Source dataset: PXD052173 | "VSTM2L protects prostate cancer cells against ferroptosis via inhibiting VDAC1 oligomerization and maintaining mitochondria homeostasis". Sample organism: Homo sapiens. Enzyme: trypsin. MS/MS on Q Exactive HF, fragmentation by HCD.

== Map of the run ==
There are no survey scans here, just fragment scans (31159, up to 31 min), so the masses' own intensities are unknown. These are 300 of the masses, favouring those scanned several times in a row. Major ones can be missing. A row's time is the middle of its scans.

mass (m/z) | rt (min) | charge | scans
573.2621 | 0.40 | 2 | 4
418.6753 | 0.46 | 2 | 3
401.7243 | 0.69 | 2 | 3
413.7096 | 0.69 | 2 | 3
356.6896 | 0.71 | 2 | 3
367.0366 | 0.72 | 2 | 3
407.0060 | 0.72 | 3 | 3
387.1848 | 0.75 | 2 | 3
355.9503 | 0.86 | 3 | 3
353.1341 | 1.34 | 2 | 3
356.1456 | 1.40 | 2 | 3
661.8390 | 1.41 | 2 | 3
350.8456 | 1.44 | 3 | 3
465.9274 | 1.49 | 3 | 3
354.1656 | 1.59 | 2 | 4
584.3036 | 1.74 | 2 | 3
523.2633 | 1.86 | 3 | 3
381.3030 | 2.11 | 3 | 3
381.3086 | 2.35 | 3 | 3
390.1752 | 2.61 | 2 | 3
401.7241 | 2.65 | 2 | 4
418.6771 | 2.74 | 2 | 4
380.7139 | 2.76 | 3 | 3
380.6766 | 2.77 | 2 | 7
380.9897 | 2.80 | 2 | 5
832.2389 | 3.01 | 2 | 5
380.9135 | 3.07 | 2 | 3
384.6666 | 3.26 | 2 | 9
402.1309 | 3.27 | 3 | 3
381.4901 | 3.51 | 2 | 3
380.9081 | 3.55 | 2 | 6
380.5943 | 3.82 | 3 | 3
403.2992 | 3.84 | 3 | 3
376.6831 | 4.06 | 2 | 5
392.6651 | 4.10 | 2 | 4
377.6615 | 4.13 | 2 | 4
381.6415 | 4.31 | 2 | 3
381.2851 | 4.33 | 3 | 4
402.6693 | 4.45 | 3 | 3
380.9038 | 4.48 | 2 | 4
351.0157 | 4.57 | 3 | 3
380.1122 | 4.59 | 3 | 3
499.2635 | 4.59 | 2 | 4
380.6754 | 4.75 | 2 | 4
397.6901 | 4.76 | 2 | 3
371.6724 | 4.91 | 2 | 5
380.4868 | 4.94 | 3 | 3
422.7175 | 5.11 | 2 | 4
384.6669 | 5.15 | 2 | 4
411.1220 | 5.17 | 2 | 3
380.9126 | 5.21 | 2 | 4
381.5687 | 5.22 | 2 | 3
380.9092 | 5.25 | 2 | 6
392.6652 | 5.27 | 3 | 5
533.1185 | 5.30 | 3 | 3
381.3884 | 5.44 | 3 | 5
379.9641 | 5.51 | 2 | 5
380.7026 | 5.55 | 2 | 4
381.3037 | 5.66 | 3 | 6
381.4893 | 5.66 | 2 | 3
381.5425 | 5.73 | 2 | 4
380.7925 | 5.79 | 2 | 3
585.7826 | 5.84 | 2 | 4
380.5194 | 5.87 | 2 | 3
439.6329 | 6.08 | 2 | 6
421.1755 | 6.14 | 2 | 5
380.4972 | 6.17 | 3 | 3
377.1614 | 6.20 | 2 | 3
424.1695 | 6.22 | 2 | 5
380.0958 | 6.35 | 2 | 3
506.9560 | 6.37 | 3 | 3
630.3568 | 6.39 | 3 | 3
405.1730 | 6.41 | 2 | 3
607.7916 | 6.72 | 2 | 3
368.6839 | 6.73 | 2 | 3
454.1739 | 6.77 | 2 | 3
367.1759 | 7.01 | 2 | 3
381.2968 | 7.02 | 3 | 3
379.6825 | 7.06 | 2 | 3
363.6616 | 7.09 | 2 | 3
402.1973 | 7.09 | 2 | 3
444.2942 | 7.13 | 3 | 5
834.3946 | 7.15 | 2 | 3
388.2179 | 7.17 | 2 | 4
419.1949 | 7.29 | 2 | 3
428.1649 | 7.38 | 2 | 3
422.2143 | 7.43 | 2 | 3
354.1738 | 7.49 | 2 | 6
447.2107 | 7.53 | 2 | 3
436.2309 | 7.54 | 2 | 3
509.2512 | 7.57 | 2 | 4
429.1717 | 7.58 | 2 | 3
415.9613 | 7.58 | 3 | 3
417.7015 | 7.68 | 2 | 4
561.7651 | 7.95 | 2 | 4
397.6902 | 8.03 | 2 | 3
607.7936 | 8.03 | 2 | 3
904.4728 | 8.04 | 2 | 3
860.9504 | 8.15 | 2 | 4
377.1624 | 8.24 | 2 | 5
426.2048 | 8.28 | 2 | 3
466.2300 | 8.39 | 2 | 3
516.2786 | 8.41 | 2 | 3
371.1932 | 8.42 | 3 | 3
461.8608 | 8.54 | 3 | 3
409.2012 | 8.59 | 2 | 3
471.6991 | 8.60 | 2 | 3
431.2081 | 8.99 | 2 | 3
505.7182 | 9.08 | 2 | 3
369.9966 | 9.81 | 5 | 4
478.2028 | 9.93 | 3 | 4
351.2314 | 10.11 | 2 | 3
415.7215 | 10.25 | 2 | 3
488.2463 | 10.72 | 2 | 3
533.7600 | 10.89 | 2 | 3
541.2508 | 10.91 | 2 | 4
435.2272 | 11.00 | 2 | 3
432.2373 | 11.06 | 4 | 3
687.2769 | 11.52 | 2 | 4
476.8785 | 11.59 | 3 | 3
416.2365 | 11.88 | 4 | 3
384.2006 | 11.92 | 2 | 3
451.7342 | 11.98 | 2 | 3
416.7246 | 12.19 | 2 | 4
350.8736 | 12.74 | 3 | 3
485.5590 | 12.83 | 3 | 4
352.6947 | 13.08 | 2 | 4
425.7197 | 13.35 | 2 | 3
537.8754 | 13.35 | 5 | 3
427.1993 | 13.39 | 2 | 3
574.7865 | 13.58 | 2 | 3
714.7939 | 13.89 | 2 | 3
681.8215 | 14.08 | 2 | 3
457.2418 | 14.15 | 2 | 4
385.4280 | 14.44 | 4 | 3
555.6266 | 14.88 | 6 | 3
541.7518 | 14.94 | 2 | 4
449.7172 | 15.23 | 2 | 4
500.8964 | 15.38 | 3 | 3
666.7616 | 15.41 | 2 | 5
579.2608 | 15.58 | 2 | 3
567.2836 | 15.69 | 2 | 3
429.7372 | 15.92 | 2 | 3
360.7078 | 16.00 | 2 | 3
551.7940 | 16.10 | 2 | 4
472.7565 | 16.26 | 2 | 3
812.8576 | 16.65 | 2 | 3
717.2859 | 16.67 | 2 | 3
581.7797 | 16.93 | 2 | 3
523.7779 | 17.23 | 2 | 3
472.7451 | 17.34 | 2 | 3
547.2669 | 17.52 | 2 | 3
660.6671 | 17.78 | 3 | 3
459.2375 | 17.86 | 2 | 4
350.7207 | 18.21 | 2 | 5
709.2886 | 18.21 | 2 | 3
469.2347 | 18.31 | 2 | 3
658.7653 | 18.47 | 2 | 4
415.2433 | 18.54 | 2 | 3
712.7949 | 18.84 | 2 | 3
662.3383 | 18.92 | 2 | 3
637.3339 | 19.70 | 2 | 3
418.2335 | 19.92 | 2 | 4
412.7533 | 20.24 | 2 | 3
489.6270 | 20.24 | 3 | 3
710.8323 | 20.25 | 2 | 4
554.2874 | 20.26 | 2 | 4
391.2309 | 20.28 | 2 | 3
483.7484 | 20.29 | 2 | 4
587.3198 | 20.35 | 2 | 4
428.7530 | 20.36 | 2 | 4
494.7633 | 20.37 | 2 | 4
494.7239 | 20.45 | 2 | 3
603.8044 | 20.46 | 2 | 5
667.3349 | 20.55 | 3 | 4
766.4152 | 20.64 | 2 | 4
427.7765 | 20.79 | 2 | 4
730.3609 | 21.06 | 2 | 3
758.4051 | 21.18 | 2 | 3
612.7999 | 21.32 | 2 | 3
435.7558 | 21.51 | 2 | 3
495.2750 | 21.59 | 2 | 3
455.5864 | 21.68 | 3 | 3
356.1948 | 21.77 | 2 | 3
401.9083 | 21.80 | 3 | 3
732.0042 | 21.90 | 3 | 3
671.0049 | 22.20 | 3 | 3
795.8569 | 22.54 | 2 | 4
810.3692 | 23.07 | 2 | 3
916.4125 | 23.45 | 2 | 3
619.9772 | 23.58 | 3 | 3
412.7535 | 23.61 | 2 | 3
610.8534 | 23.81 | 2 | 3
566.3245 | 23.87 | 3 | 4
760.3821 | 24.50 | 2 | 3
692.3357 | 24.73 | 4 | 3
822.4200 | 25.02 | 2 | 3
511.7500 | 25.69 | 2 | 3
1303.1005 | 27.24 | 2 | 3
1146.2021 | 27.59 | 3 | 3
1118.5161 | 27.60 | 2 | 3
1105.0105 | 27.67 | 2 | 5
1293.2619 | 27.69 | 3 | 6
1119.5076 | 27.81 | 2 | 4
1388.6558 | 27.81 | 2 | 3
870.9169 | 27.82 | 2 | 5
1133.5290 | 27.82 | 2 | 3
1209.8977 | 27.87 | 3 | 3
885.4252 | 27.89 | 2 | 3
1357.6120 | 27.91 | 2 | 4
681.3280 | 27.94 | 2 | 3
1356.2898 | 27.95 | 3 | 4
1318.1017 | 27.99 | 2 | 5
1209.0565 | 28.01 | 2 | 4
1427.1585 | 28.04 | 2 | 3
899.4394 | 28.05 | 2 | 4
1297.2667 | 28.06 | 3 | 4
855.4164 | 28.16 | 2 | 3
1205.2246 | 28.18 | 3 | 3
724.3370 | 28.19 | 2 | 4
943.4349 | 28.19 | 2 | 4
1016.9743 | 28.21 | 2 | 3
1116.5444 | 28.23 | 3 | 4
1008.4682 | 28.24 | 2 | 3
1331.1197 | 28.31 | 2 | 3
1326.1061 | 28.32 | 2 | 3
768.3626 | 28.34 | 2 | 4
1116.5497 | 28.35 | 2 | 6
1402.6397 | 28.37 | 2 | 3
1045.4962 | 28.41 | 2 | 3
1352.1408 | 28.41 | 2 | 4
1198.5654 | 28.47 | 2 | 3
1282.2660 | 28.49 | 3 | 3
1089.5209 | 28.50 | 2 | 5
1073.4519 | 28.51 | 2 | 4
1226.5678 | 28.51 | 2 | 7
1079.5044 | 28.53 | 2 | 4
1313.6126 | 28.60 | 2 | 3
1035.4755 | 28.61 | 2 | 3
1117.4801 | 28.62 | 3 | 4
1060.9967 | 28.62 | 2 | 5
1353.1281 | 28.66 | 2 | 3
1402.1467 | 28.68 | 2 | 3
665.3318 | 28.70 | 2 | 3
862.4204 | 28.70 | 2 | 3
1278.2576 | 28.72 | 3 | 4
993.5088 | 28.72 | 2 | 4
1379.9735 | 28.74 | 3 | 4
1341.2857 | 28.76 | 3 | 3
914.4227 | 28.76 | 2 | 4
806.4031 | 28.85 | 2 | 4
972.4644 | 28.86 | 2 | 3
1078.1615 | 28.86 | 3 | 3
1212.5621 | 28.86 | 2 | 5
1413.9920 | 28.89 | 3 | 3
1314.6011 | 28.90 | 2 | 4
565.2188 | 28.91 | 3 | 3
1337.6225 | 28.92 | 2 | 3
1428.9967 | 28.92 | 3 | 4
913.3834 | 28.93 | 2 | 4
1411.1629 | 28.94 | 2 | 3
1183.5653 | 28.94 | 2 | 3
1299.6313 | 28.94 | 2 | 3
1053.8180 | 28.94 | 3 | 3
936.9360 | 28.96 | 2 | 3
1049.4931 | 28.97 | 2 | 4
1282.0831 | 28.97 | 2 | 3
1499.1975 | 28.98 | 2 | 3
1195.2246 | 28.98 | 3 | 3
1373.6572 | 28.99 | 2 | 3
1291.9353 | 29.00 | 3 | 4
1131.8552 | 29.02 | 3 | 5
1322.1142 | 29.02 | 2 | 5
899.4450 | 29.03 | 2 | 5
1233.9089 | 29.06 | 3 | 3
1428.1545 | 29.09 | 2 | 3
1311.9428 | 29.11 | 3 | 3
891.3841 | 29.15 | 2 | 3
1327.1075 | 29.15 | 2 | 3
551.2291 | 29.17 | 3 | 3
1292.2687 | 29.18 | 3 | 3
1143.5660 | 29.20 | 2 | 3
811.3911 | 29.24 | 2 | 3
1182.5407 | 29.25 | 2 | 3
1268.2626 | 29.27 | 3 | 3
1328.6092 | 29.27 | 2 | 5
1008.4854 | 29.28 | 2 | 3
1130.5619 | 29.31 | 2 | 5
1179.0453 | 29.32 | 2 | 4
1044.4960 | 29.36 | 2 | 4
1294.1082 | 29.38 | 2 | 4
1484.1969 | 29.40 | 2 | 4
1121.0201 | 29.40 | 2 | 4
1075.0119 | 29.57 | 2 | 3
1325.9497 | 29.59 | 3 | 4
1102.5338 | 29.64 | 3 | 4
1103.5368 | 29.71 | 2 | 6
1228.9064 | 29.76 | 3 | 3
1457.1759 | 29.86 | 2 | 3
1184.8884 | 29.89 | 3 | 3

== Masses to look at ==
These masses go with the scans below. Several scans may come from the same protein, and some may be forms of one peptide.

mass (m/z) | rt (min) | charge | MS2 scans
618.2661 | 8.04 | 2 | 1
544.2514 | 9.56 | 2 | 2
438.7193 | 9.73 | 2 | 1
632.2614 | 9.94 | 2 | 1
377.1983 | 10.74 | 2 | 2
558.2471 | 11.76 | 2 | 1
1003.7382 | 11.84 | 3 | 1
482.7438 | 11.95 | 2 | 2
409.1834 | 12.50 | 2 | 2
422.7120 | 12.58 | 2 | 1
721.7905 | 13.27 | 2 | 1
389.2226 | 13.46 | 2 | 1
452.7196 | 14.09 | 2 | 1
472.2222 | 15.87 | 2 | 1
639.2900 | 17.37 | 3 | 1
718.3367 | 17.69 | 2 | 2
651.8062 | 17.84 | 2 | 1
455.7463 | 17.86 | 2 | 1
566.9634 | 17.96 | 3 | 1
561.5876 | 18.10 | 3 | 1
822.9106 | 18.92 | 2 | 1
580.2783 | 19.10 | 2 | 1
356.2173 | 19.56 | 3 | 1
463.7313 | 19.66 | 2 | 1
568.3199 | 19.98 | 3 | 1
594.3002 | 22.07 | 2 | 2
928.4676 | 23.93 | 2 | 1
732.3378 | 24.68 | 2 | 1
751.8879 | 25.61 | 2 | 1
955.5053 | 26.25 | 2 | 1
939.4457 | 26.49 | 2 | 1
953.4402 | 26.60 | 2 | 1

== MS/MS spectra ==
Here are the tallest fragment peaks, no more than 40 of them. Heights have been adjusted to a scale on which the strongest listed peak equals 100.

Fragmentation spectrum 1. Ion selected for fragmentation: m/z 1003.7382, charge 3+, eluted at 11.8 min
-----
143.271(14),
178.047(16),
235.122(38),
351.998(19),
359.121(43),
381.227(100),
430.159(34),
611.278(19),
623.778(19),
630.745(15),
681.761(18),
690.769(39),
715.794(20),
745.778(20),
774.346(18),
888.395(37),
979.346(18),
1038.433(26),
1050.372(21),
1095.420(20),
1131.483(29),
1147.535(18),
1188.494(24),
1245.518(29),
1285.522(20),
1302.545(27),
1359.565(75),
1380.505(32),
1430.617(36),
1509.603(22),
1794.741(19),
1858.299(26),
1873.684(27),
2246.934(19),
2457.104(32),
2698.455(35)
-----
What each peak is: 381.227 y3; 611.278 y5; 774.346 y6; 888.395 y7; 1131.483 y10; 1188.494 y11; 1245.518 y12; 1302.545 y13; 1359.565 y14; 1430.617 y15; 715.794 y15++; 359.121 b3; 430.159 b4; 1095.420 b12; 1380.505 b17; 690.769 b17++; 1285.522 y13-NH3; 681.761 b17-H2O++; 745.778 b19-H2O++; 235.122 internal-PH
Call: [Formyl]-TDNAGDQHGGGGGGGGGAGAAGGGGGGENYDDPHK (confidence 0.40) / something else (confidence 0.60)
From: Heterogeneous nuclear ribonucleoprotein L (HNRNPL, P14866), if the peptide is right

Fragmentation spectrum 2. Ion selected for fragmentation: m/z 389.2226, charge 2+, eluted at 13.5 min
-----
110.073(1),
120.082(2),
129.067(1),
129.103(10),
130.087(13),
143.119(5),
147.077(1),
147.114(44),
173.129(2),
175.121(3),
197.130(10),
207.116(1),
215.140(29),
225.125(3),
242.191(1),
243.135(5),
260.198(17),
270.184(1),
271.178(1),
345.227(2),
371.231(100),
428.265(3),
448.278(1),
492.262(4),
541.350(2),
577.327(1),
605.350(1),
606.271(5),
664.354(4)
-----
What each peak is: 147.114 y1; 260.198 y2; 448.278 y4; 577.327 y5; 664.354 y6; 129.103 y1-H2O; 130.087 y1-NH3; 173.129 a2
Call: LSETSIK (confidence 0.90)
From: LIM domain and actin-binding protein 1 (LIMA1, Q9UHB6)

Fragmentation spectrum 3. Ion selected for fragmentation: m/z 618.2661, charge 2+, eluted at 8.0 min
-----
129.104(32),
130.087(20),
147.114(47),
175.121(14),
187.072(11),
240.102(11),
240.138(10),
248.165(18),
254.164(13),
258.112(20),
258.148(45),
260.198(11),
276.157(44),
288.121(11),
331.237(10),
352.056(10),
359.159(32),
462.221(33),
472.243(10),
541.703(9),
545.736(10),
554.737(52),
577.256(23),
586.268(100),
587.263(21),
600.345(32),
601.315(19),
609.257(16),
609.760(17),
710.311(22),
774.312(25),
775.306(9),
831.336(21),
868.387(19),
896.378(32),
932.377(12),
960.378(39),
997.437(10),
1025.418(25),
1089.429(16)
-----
What each peak is: 147.114 y1; 276.157 y2; 462.221 y4; 577.256 y5; 254.164 b2; 774.312 b6; 831.336 b7; 960.378 b8; 1089.429 b9; 129.104 y1-H2O; 130.087 y1-NH3; 258.148 y2-H2O; 710.311 b6-CH4SO; 896.378 b8-CH4SO; 1025.418 b9-CH4SO; 586.268 p-CH4SO++; 609.257 p-H2O++; 609.760 p-NH3++
Call: RPM[Oxidation]EEDGEEK (confidence 0.99)
From: Interleukin enhancer-binding factor 3 (ILF3, Q12906)

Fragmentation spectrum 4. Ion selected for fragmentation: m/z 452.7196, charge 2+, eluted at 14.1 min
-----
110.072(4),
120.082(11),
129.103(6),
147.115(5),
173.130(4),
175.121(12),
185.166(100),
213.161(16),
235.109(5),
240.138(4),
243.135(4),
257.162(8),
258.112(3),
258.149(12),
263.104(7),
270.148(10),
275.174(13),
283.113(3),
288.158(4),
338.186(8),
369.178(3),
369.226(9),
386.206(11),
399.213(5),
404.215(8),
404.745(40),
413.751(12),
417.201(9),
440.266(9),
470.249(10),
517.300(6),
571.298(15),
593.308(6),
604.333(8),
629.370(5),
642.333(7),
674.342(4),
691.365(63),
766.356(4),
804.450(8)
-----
What each peak is: 175.121 y1; 399.213 y3; 470.249 y4; 571.298 y5; 642.333 y6; 263.104 b2; 386.206 y7-H2O++; 235.109 a2; 110.072 immonium H; 120.082 immonium F
Call: [Formyl]-SFATASHR (confidence 0.75) / S[Formyl]FATASHR (confidence 0.15)
From: Bcl-2-associated transcription factor 1 (BCLAF1, Q9NYF8)

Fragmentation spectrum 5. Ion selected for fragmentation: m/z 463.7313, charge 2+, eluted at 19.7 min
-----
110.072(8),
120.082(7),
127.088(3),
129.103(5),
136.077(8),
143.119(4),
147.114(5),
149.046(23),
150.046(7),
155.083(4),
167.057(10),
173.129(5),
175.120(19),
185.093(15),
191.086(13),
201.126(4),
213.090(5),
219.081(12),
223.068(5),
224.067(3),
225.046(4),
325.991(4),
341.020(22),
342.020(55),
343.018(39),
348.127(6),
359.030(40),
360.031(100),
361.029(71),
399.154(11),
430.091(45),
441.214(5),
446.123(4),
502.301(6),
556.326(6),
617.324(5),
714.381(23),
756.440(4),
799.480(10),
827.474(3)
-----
What each peak is: 175.120 y1; 502.301 y4; 617.324 y5; 714.381 y6; 213.090 b2; 185.093 a2
Call: DPPDVLDR (confidence 0.75) / something else (confidence 0.25)
From: Interleukin enhancer-binding factor 3 (ILF3, Q12906) (or a close relative), if the peptide is right

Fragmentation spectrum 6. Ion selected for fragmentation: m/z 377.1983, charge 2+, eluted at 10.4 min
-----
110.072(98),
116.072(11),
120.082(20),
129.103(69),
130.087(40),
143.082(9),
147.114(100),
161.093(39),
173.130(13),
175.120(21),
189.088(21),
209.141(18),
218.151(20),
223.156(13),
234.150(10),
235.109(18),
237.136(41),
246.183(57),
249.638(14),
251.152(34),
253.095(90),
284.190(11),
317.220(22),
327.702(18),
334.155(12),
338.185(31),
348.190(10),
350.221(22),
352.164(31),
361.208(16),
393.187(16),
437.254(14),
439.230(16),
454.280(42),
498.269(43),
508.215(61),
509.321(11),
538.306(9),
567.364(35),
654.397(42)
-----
What each peak is: 147.114 y1; 246.183 y2; 361.208 y3; 498.269 y4; 249.638 y4++; 393.187 b4; 508.215 b5; 129.103 y1-H2O; 130.087 y1-NH3; 352.164 internal-VHD; 110.072 immonium H
Call: [Formyl]-GAVHDVK (confidence 0.75) / something else (confidence 0.25)
From: Dermcidin (DCD, P81605), a common contaminant, if the peptide is right

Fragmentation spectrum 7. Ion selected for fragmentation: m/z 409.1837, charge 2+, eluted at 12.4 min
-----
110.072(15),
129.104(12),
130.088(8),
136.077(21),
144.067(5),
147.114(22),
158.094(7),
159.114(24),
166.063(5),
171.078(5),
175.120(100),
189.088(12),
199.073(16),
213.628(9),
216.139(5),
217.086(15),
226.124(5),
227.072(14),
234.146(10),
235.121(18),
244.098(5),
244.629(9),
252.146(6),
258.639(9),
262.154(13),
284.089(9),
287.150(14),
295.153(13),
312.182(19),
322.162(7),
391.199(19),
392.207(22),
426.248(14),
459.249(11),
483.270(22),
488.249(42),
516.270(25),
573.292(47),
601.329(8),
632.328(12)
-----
What each peak is: 312.182 y2; 459.249 y3; 516.270 y4; 258.639 y4++; 573.292 y5; 287.150 y5++; 295.153 y2-NH3; 284.089 b3-H2O; 110.072 immonium H
Call: EDGGFRH (confidence 0.95)
From: Cytoskeleton-associated protein 4 (CKAP4, Q07065)

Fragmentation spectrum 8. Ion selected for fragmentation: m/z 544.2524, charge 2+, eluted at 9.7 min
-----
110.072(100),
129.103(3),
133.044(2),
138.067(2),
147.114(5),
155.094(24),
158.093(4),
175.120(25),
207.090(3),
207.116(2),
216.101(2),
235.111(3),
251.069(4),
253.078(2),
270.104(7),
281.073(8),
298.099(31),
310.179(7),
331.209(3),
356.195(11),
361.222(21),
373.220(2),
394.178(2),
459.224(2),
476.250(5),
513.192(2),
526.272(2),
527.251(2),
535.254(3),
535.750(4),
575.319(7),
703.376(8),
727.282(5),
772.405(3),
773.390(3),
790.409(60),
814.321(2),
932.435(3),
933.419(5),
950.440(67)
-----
What each peak is: 175.120 y1; 361.222 y3; 476.250 y4; 575.319 y5; 703.376 y6; 790.409 y7; 950.440 y8; 298.099 b2; 513.192 b4; 727.282 b6; 814.321 b7; 158.093 y1-NH3; 459.224 y4-NH3; 772.405 y7-H2O; 773.390 y7-NH3; 932.435 y8-H2O; 933.419 y8-NH3; 270.104 a2; 535.254 p-H2O++; 216.101 internal-SQ; 110.072 immonium H; 133.044 immonium C(cam)
Call: HC[Carbamidomethyl]SQVDSVR (confidence 0.99)
From: Src substrate cortactin (CTTN, Q14247)

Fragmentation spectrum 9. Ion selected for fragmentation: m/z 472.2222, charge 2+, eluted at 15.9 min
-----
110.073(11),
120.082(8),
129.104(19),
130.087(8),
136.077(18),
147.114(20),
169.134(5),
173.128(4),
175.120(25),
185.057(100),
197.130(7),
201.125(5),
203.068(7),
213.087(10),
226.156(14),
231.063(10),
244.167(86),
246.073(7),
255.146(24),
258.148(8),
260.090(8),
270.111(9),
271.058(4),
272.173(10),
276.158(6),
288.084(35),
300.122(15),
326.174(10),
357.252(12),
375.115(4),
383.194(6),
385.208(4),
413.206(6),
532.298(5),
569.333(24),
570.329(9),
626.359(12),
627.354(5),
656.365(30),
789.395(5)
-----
What each peak is: 147.114 y1; 244.167 y2; 357.252 y3; 569.333 y5; 656.365 y6; 288.084 b2; 375.115 b3; 129.104 y1-H2O; 130.087 y1-NH3; 226.156 y2-H2O; 260.090 a2; 300.122 internal-SPD; 326.174 internal-PDL; 413.206 internal-SPDL
Call: DD[Carbamidomethyl]SPDLPK (confidence 0.40) / D[Carbamidomethyl]DSPDLPK (confidence 0.35) / something else (confidence 0.25)
From: Albumin (ALB, P02769, Bos taurus), a common contaminant, if the peptide is right

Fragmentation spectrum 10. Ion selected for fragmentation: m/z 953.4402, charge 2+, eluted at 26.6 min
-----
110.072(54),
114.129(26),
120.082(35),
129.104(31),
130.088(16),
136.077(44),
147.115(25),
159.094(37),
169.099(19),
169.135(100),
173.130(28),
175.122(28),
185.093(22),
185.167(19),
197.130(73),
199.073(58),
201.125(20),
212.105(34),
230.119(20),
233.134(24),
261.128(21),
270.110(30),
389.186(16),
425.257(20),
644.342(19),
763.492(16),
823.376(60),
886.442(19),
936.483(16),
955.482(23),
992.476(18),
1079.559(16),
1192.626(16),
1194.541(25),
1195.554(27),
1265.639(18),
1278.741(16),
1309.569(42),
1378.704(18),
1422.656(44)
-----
What each peak is: 147.115 y1; 992.476 y8; 1194.541 y10; 1309.569 y11; 1422.656 y12; 129.104 y1-H2O; 130.088 y1-NH3; 199.073 b2-H2O; 270.110 b3-H2O; 120.082 immonium F; 136.077 immonium Y; 1195.554 y10 13C
Call: DTAPVLDSDGSYFIYS[Formyl]K (confidence 0.20) / DTAPVLDSDGS[Formyl]YFIYSK (confidence 0.15) / something else (confidence 0.65)

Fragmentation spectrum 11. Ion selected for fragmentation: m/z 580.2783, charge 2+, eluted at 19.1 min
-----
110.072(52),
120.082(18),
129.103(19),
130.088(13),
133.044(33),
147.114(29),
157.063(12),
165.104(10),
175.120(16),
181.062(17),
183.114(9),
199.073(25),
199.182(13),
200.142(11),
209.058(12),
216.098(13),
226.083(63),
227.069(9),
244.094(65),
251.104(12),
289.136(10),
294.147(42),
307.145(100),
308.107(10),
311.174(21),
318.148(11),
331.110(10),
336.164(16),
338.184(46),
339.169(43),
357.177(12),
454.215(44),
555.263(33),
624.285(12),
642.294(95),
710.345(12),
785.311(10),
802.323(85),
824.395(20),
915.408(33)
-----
What each peak is: no ion series assigned
Call: no peptide assigned

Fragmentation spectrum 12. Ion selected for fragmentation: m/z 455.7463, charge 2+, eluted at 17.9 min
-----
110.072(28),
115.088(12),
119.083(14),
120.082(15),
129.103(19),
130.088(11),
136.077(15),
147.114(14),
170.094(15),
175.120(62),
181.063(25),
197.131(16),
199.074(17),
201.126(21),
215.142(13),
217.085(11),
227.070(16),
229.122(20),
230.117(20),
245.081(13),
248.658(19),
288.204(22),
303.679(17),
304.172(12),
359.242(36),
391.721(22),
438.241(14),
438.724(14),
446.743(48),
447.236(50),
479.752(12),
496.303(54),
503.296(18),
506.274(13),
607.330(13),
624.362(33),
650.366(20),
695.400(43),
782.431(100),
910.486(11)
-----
What each peak is: 175.120 y1; 288.204 y2; 359.242 y3; 496.303 y4; 248.658 y4++; 624.362 y5; 695.400 y6; 782.431 y7; 391.721 y7++; 607.330 y5-NH3; 304.172 y5-NH3++; 199.074 b2-NH3; 446.743 p-H2O++; 447.236 p-NH3++; 910.486 p; 110.072 immonium H
Call: QSAQHALR (confidence 0.99)
From: Interleukin enhancer-binding factor 3 (ILF3, Q12906)

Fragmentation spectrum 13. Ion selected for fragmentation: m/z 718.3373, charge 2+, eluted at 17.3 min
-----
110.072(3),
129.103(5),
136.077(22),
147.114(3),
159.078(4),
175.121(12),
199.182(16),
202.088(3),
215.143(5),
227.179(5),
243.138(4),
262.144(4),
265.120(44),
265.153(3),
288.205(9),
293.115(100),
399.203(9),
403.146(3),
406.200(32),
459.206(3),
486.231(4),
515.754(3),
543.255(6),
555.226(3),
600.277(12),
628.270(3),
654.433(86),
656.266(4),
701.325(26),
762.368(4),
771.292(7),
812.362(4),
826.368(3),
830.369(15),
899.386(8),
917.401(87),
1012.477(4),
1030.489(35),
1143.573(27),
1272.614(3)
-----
What each peak is: 147.114 y1; 262.144 y2; 399.203 y3; 486.231 y4; 543.255 y5; 600.277 y6; 701.325 y7; 830.369 y8; 917.401 y9; 459.206 y9++; 1030.489 y10; 1143.573 y11; 1272.614 y12; 293.115 b2; 406.200 b3; 129.103 y1-H2O; 812.362 y8-H2O; 899.386 y9-H2O; 1012.477 y10-H2O; 265.120 a2; 159.078 internal-TG; 199.182 internal-LI-CO; 227.179 internal-LI; 110.072 immonium H; 136.077 immonium Y
Call: YELISETGGSHDK (confidence 0.99)
From: Interleukin enhancer-binding factor 3 (ILF3, Q12906) (or a close relative)

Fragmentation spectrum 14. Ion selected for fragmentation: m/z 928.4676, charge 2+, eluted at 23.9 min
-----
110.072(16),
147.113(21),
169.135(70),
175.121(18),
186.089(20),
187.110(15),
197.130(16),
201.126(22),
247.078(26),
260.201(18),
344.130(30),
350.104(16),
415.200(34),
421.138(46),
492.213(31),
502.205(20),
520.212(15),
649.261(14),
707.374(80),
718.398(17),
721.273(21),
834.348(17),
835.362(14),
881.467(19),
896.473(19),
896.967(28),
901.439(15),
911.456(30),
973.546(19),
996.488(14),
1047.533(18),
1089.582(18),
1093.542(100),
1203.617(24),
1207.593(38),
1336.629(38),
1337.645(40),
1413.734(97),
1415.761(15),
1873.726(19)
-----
What each peak is: 147.113 y1; 973.546 y9; 1203.617 y11; 1413.734 y13; 707.374 y13++; 247.078 b2; 344.130 b3; 896.473 p-CH4SO++; 896.967 p-CH4SO++ 13C
Call: [Formyl]-M[Oxidation]APVPLDDSNRPASLTK (confidence 0.35) / something else (confidence 0.65)
From: Bcl-2-associated transcription factor 1 (BCLAF1, Q9NYF8), if the peptide is right

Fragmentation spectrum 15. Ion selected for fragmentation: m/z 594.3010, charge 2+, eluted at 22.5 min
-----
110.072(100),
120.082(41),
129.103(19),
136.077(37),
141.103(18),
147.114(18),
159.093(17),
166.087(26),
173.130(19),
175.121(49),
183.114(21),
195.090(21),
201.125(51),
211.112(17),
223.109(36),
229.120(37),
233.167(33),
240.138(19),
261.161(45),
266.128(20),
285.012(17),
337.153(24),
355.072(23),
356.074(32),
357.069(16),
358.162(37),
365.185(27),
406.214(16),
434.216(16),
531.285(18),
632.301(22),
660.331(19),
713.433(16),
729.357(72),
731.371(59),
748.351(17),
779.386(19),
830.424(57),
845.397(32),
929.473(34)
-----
What each peak is: 175.121 y1; 531.285 y5; 660.331 y6; 731.371 y7; 830.424 y8; 229.120 b2; 358.162 b3; 211.112 b2-H2O; 201.125 a2
Call: [Formyl]-TVEVAEGEAVR (confidence 0.80) / something else (confidence 0.20)
From: Protein LYRIC (MTDH, Q86UE4), if the peptide is right

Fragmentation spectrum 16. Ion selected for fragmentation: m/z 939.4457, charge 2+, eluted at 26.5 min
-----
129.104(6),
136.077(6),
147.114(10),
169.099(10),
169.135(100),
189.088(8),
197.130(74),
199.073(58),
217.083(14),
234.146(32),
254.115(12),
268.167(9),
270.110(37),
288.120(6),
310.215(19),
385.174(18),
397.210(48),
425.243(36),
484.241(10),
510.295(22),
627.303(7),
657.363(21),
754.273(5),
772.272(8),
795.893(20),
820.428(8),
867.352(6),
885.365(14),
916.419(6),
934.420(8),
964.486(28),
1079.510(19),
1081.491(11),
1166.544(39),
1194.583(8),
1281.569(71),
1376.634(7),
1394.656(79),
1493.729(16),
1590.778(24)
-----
What each peak is: 147.114 y1; 234.146 y2; 397.210 y3; 510.295 y4; 657.363 y5; 820.428 y6; 964.486 y8; 1079.510 y9; 1166.544 y10; 1281.569 y11; 1394.656 y12; 1493.729 y13; 1590.778 y14; 795.893 y14++; 217.083 b2; 288.120 b3; 385.174 b4; 484.241 b5; 129.104 y1-H2O; 1376.634 y12-H2O; 199.073 b2-H2O; 270.110 b3-H2O; 189.088 a2; 169.099 internal-AP; 169.135 internal-PV-CO; 197.130 internal-PV; 268.167 internal-APV; 310.215 internal-PVL; 425.243 internal-PVLD; 627.303 internal-PVLDSD; 136.077 immonium Y
Call: DTAPVLDSDGSYFIYSK (confidence 0.99)

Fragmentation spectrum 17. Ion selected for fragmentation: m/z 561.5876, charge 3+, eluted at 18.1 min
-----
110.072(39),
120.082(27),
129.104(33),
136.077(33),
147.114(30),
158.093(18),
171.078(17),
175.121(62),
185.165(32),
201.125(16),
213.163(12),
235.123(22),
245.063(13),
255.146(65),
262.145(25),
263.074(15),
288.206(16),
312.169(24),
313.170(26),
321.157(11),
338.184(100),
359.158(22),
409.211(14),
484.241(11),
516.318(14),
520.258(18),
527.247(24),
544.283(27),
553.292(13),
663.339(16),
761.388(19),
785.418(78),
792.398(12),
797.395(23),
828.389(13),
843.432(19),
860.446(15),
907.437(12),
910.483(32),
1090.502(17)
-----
What each peak is: 147.114 y1; 409.211 y3; 1090.502 y9; 359.158 b3; 129.104 y1-H2O; 171.078 b3-H2O++; 110.072 immonium H; 120.082 immonium F; 136.077 immonium Y
Call: KDDPHAC[Carbamidomethyl]YSTVFDK (confidence 0.45) / something else (confidence 0.55)
From: Albumin (ALB, P02769, Bos taurus), a common contaminant, if the peptide is right

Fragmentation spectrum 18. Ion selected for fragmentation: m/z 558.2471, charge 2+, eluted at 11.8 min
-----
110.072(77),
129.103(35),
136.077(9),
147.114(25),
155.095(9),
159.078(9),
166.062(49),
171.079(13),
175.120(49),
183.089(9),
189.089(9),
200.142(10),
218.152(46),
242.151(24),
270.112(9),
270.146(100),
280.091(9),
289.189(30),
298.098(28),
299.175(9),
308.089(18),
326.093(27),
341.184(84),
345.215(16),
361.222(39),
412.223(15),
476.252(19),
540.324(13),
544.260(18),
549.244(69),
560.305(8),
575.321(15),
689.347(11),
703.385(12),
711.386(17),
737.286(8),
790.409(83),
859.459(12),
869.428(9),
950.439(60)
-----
Against scan 8, this peptide measures about 27.99 Da heavier. Shared peaks include that scan's y1, y3, y4, y5, y6, y7 and y8. Moved by the same mass: scan 8's b2 to 326.093.
What each peak is: 175.120 y1; 361.222 y3; 476.252 y4; 575.321 y5; 703.385 y6; 790.409 y7; 950.439 y8; 166.062 b1; 326.093 b2; 308.089 b2-H2O; 737.286 b6-H2O; 298.098 a2; 549.244 p-H2O++; 110.072 immonium H
Call: [Formyl]-HC[Carbamidomethyl]SQVDSVR (confidence 0.90)
From: Src substrate cortactin (CTTN, Q14247)

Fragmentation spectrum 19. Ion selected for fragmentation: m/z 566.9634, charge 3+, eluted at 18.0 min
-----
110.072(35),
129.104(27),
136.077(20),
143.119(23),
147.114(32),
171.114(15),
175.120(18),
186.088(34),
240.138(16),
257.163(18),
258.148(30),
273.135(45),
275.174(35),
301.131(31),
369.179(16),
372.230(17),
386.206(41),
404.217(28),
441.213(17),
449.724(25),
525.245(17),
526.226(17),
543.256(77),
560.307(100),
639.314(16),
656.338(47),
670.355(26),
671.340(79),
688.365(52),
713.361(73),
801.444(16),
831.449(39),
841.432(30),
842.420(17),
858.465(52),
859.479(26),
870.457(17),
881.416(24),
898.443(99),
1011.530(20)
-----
What each peak is: 147.114 y1; 275.174 y2; 404.217 y3; 560.307 y5; 688.365 y6; 801.444 y7; 858.465 y8; 543.256 b4; 656.338 b5; 713.361 b6; 841.432 b7; 898.443 b8; 449.724 b8++; 1011.530 b9; 129.104 y1-H2O; 257.163 y2-H2O; 258.148 y2-NH3; 386.206 y3-H2O; 670.355 y6-H2O; 671.340 y6-NH3; 525.245 b4-H2O; 526.226 b4-NH3; 639.314 b5-NH3; 881.416 b8-NH3; 441.213 b8-NH3++; 143.119 internal-LG-CO; 171.114 internal-LG; 186.088 internal-GQ
Call: QREELGQGLQGVEQK (confidence 0.99)
From: Cytoskeleton-associated protein 4 (CKAP4, Q07065)

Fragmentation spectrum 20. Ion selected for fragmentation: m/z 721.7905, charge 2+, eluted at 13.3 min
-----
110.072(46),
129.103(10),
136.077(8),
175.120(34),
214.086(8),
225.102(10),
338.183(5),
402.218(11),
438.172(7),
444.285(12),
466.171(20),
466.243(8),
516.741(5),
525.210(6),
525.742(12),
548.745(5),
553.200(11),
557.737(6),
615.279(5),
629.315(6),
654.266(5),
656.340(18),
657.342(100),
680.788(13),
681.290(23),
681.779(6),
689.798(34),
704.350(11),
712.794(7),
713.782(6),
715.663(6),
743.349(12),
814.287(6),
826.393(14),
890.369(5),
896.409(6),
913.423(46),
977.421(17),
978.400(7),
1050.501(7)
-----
What each peak is: 175.120 y1; 338.183 y2; 466.243 y3; 629.315 y4; 743.349 y5; 890.369 y6; 977.421 y7; 557.737 y8++; 214.086 b2; 466.171 b4; 553.200 b5; 814.287 b7; 826.393 y6-CH4SO; 913.423 y7-CH4SO; 525.742 y8-CH4SO++; 548.745 y8-H2O++; 438.172 a4; 525.210 a5; 689.798 p-CH4SO++; 712.794 p-H2O++; 110.072 immonium H; 136.077 immonium Y
Call: [Formyl]-NADHSM[Oxidation]NYQYR (confidence 0.90)
From: Interleukin enhancer-binding factor 3 (ILF3, Q12906)

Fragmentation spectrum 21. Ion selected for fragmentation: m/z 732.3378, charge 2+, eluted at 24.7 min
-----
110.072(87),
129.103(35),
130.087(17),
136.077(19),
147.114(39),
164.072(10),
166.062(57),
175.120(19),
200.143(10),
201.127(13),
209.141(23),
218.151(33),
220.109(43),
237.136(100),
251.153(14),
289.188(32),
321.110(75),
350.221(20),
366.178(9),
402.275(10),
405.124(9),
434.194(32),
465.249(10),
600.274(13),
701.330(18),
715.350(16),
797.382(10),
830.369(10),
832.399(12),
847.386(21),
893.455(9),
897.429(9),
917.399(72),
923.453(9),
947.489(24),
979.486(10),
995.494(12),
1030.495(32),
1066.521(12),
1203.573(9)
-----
Relative to scan 13, the neutral mass is about 28.00 Da heavier. Recurring here: scan 13's y1, y6, y7, y8, y9 and y10. Shifted by that mass: scan 13's b2 to 321.110, b3 to 434.194.
What each peak is: 147.114 y1; 600.274 y6; 701.330 y7; 830.369 y8; 917.399 y9; 1030.495 y10; 321.110 b2; 434.194 b3; 129.103 y1-H2O; 130.087 y1-NH3; 164.072 a1; 110.072 immonium H; 136.077 immonium Y
Call: [Formyl]-YELISETGGSHDK (confidence 0.80) / something else (confidence 0.20)
From: Interleukin enhancer-binding factor 3 (ILF3, Q12906) (or a close relative), if the peptide is right

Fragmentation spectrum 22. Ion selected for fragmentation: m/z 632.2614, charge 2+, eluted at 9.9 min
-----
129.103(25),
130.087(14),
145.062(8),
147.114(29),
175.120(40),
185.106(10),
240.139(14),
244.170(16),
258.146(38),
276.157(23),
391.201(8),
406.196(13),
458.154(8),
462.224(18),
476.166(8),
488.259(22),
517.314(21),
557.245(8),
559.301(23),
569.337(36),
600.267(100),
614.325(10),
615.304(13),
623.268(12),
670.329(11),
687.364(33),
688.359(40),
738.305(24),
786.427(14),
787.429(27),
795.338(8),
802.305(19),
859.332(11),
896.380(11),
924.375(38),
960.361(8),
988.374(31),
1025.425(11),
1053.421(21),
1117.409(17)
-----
Relative to scan 3, the neutral mass is about 27.99 Da heavier. The peaks in common include scan 3's y1, y2 and y4. Moved by the same mass: that scan's b6 to 802.305, b7 to 859.332, b8 to 988.374, b9 to 1117.409.
What each peak is: 147.114 y1; 276.157 y2; 462.224 y4; 185.106 b1; 802.305 b6; 859.332 b7; 988.374 b8; 1117.409 b9; 129.103 y1-H2O; 130.087 y1-NH3; 258.146 y2-H2O; 795.338 b7-CH4SO; 924.375 b8-CH4SO; 1053.421 b9-CH4SO; 600.267 p-CH4SO++; 623.268 p-H2O++
Call: [Formyl]-RPM[Oxidation]EEDGEEK (confidence 0.80) / something else (confidence 0.20)
From: Interleukin enhancer-binding factor 3 (ILF3, Q12906), if the peptide is right

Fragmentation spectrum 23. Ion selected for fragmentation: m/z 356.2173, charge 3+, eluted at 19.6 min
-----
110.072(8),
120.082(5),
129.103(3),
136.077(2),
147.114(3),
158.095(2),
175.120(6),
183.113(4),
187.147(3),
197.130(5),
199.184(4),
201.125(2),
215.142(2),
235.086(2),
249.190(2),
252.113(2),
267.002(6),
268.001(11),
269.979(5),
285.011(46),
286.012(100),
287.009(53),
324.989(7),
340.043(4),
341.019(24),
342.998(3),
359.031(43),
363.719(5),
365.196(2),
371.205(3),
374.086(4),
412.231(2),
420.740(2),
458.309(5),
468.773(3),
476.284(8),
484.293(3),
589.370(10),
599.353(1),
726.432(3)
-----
What each peak is: 175.120 y1; 476.284 y4; 589.370 y5; 726.432 y6; 363.719 y6++; 420.740 y7++; 158.095 y1-NH3; 412.231 y7-NH3++; 468.773 y8-NH3++; 199.184 a2; 110.072 immonium H
Call: ILNHLSTLR (confidence 0.90)
From: Tripartite motif-containing protein 26 (TRIM26, Q12899)

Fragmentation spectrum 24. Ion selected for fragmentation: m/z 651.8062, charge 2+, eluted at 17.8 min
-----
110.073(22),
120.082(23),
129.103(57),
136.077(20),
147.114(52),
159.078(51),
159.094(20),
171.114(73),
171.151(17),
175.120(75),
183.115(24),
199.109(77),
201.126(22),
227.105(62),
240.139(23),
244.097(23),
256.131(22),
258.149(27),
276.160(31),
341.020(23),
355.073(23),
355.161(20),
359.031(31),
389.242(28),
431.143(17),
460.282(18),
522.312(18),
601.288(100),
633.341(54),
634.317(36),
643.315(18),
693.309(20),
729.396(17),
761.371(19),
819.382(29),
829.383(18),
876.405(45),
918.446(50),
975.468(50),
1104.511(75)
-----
What each peak is: 147.114 y1; 276.160 y2; 389.242 y3; 460.282 y4; 761.371 y6; 876.405 y7; 975.468 y8; 1104.511 y9; 601.288 y10++; 199.109 b2; 129.103 y1-H2O; 258.149 y2-H2O; 171.114 a2; 227.105 internal-PE
Call: TPEVDD[Carbamidomethyl]EALEK (confidence 0.40) / TPEVDDE[Carbamidomethyl]ALEK (confidence 0.30) / something else (confidence 0.30)
From: Beta-lactoglobulin (LGB, P02754, Bos taurus), a common contaminant, if the peptide is right

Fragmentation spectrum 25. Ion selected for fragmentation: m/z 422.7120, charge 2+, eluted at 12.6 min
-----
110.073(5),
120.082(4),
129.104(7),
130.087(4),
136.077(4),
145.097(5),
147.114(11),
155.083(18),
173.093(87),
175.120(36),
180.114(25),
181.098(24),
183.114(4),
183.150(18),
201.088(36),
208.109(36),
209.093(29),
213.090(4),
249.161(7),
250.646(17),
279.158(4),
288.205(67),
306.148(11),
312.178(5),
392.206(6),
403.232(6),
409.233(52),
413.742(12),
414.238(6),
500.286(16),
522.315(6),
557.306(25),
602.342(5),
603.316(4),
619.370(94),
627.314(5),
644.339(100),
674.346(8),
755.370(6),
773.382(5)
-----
What each peak is: 175.120 y1; 288.205 y2; 403.232 y3; 500.286 y4; 250.646 y4++; 557.306 y5; 279.158 y5++; 644.339 y6; 773.382 y7; 201.088 b2; 627.314 y6-NH3; 755.370 y7-H2O; 173.093 a2; 155.083 internal-GP; 213.090 internal-PD
Call: AESGPDLR (confidence 0.99)
From: Desmoplakin (DSP, P15924)

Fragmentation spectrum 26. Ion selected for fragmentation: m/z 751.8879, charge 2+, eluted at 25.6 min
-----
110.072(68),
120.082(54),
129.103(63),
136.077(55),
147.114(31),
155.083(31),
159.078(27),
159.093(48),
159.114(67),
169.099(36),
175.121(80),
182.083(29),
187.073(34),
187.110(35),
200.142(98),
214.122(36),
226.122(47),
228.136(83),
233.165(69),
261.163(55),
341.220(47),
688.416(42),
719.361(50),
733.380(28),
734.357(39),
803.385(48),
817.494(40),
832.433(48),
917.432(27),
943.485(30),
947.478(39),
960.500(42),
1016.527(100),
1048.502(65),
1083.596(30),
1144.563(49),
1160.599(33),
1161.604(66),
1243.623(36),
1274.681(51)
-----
What each peak is: 147.114 y1; 719.361 y6; 832.433 y7; 960.500 y8; 214.122 b2; 129.103 y1-H2O; 187.110 y2-NH3; 943.485 y8-NH3
Call: VNDTIQID[Carbamidomethyl]LETGK (confidence 0.20) / VNDTIQIDLE[Carbamidomethyl]TGK (confidence 0.20) / something else (confidence 0.60)
From: Small ribosomal subunit protein eS4, X isoform (RPS4X, P62701), if the peptide is right

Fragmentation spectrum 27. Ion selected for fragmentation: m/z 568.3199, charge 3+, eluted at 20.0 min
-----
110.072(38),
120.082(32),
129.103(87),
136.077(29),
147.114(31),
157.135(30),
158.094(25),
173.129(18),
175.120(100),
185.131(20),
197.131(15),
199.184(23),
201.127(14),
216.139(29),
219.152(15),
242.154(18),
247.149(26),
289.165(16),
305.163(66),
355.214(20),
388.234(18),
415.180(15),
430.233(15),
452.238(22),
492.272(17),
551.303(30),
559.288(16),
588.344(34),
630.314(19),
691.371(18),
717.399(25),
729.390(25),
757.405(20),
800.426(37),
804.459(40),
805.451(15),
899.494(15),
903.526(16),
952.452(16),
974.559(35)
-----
What each peak is: 147.114 y1; 355.214 y3; 492.272 y4; 691.371 y6; 804.459 y7; 903.526 y8; 974.559 y9; 216.139 b2; 430.233 b4; 559.288 b5; 630.314 b6; 729.390 b7; 800.426 b8; 899.494 b9; 129.103 y1-H2O; 201.127 y2-NH3; 242.154 internal-AVA; 110.072 immonium H
Call: SKVDEAVAVLQAHHAK (confidence 0.90)
From: Polyadenylate-binding protein 4 (PABPC4, Q13310)

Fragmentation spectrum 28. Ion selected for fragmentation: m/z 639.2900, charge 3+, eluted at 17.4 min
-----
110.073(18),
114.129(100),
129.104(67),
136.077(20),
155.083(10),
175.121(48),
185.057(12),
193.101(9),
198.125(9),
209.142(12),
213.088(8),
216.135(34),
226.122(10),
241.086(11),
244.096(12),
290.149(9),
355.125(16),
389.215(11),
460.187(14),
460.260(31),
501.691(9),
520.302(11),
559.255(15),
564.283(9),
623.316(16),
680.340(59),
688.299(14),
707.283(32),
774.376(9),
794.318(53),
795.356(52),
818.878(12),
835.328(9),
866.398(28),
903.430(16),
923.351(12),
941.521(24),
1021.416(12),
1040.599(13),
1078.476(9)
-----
What each peak is: 175.121 y1; 290.149 y2; 389.215 y3; 460.260 y4; 623.316 y5; 680.340 y6; 795.356 y7; 866.398 y8; 216.135 b2; 774.376 b8; 903.430 b9; 198.125 b2-H2O; 244.096 internal-ADG; 460.187 internal-PGAAM[Dioxidation]; 559.255 internal-PGAAM[Dioxidation]V; 136.077 immonium Y
Call: SKPGAAM[Dioxidation]VEM[Oxidation]ADGYAVDR (confidence 0.85) / something else (confidence 0.15)
From: Heterogeneous nuclear ribonucleoprotein L (HNRNPL, P14866)

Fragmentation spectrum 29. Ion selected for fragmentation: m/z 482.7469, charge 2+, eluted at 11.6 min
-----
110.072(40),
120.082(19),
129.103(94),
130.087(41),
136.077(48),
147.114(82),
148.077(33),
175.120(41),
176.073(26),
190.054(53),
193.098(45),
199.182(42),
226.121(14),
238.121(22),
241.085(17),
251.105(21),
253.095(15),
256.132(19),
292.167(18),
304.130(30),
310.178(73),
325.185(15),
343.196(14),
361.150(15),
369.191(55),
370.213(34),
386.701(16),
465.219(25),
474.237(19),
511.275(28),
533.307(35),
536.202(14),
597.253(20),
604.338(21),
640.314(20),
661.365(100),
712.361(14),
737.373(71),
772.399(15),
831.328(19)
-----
What each peak is: 147.114 y1; 533.307 y5; 604.338 y6; 661.365 y7; 176.073 b1; 304.130 b2; 361.150 b3; 129.103 y1-H2O; 130.087 y1-NH3; 772.399 y8-NH3; 386.701 y8-NH3++; 148.077 a1; 474.237 p-NH3++; 120.082 immonium F
Call: [Formyl]-FQGAGSNKK (confidence 0.90)
From: Interleukin enhancer-binding factor 3 (ILF3, Q12906)

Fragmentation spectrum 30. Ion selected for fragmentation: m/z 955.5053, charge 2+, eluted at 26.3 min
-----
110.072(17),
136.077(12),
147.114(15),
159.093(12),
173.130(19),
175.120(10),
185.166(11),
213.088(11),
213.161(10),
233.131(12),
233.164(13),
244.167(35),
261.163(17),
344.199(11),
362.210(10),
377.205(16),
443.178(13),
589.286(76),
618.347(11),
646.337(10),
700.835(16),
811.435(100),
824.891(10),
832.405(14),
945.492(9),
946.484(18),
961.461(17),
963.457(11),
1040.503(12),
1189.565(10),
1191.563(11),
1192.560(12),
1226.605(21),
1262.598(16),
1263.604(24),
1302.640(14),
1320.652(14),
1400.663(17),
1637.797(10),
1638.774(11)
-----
What each peak is: 175.120 y1; 811.435 y7; 1040.503 y9; 1226.605 y11; 213.161 b2; 185.166 a2
Call: VLAGETLSVNDPPDVLDR (confidence 0.90)
From: Interleukin enhancer-binding factor 3 (ILF3, Q12906)

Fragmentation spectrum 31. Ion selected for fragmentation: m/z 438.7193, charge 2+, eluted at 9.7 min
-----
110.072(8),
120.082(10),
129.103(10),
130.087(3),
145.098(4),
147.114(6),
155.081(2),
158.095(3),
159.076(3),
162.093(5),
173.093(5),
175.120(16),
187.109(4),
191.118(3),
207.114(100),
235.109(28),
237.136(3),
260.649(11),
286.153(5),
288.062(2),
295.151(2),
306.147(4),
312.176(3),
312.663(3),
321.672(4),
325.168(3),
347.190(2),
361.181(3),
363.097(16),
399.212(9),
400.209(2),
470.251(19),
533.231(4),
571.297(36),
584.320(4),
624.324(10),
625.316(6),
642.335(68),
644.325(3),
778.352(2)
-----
What each peak is: 175.120 y1; 312.176 y2; 399.212 y3; 470.251 y4; 571.297 y5; 286.153 y5++; 642.335 y6; 321.672 y6++; 235.109 b2; 306.147 b3; 158.095 y1-NH3; 295.151 y2-NH3; 624.324 y6-H2O; 312.663 y6-H2O++; 207.114 a2; 145.098 internal-AT-CO; 155.081 internal-AT-H2O; 159.076 internal-AS; 173.093 internal-AT; 110.072 immonium H; 120.082 immonium F
Call: SFATASHR (confidence 0.99)
From: Bcl-2-associated transcription factor 1 (BCLAF1, Q9NYF8)

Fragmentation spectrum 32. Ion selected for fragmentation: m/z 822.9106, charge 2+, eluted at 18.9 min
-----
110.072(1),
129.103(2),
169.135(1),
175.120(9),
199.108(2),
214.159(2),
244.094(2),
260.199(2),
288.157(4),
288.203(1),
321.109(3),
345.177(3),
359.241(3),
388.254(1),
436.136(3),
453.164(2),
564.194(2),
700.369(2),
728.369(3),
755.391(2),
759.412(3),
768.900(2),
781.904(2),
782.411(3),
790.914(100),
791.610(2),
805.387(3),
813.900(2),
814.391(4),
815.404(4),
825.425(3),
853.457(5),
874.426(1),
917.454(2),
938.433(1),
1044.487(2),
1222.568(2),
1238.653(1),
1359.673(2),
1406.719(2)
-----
What each peak is: 175.120 y1; 288.203 y2; 359.241 y3; 917.454 y9; 1359.673 y13; 728.369 b7; 825.425 b8; 853.457 y9-CH4SO; 790.914 p-CH4SO++; 813.900 p-H2O++; 814.391 p-NH3++
Call: [Formyl]-SIGTANRPM[Oxidation]GAGEALR (confidence 0.35) / something else (confidence 0.65)
From: Interleukin enhancer-binding factor 3 (ILF3, Q12906), if the peptide is right

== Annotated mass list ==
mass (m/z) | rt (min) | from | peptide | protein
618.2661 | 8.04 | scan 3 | RPM[Oxidation]EEDGEEK | ILF3
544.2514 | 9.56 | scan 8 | HC[Carbamidomethyl]SQVDSVR | CTTN
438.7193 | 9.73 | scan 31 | SFATASHR | BCLAF1
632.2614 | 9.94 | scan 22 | [Formyl]-RPM[Oxidation]EEDGEEK (uncertain) | ILF3, if the peptide is right
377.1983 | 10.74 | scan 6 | [Formyl]-GAVHDVK (uncertain) | DCD, a contaminant, if the peptide is right
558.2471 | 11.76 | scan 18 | [Formyl]-HC[Carbamidomethyl]SQVDSVR | CTTN
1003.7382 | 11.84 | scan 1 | [Formyl]-TDNAGDQHGGGGGGGGGAGAAGGGGGGENYDDPHK (only a guess) | HNRNPL, if the peptide is right
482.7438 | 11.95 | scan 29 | [Formyl]-FQGAGSNKK | ILF3
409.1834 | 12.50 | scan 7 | EDGGFRH | CKAP4
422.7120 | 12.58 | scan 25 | AESGPDLR | DSP
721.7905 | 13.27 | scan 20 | [Formyl]-NADHSM[Oxidation]NYQYR | ILF3
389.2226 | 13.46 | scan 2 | LSETSIK | LIMA1
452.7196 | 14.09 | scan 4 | [Formyl]-SFATASHR (site uncertain) | BCLAF1
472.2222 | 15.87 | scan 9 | DD[Carbamidomethyl]SPDLPK (only a guess) | ALB of Bos taurus, a contaminant, if the peptide is right
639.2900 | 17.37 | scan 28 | SKPGAAM[Dioxidation]VEM[Oxidation]ADGYAVDR | HNRNPL
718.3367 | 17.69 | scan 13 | YELISETGGSHDK | ILF3 (or a close relative)
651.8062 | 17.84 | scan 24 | TPEVDD[Carbamidomethyl]EALEK (only a guess) | LGB of Bos taurus, a contaminant, if the peptide is right
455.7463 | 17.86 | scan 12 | QSAQHALR | ILF3
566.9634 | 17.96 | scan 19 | QREELGQGLQGVEQK | CKAP4
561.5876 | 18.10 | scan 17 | KDDPHAC[Carbamidomethyl]YSTVFDK (only a guess) | ALB of Bos taurus, a contaminant, if the peptide is right
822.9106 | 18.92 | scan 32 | [Formyl]-SIGTANRPM[Oxidation]GAGEALR (only a guess) | ILF3, if the peptide is right
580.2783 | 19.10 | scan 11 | unknown | -
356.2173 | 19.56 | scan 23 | ILNHLSTLR | TRIM26
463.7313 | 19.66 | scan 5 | DPPDVLDR (uncertain) | ILF3 (or a close relative), if the peptide is right
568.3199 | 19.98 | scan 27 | SKVDEAVAVLQAHHAK | PABPC4
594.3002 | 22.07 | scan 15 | [Formyl]-TVEVAEGEAVR (uncertain) | MTDH, if the peptide is right
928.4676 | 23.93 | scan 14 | [Formyl]-M[Oxidation]APVPLDDSNRPASLTK (only a guess) | BCLAF1, if the peptide is right
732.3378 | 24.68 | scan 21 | [Formyl]-YELISETGGSHDK (uncertain) | ILF3 (or a close relative), if the peptide is right
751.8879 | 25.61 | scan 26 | VNDTIQID[Carbamidomethyl]LETGK (only a guess) | RPS4X, if the peptide is right
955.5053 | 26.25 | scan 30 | VLAGETLSVNDPPDVLDR | ILF3
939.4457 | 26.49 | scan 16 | DTAPVLDSDGSYFIYSK | -
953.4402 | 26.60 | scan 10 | DTAPVLDSDGSYFIYS[Formyl]K (only a guess) | -

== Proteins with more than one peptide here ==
- Scans 3, 12, 13, 20, 29 and 30: 6 peptides of Interleukin enhancer-binding factor 3 (ILF3, Q12906). These scans cover residues 183-200, 316-323, 372-381, 541-553, 566-574 and 884-894 of its 894 residues. 1 of the peptides could also come from a close relative. Scans 5, 21, 22 and 32 may belong here too.
- Scans 7 and 19: 2 peptides of Cytoskeleton-associated protein 4 (CKAP4, Q07065). These scans cover residues 147-161 and 389-395 of its 602 residues.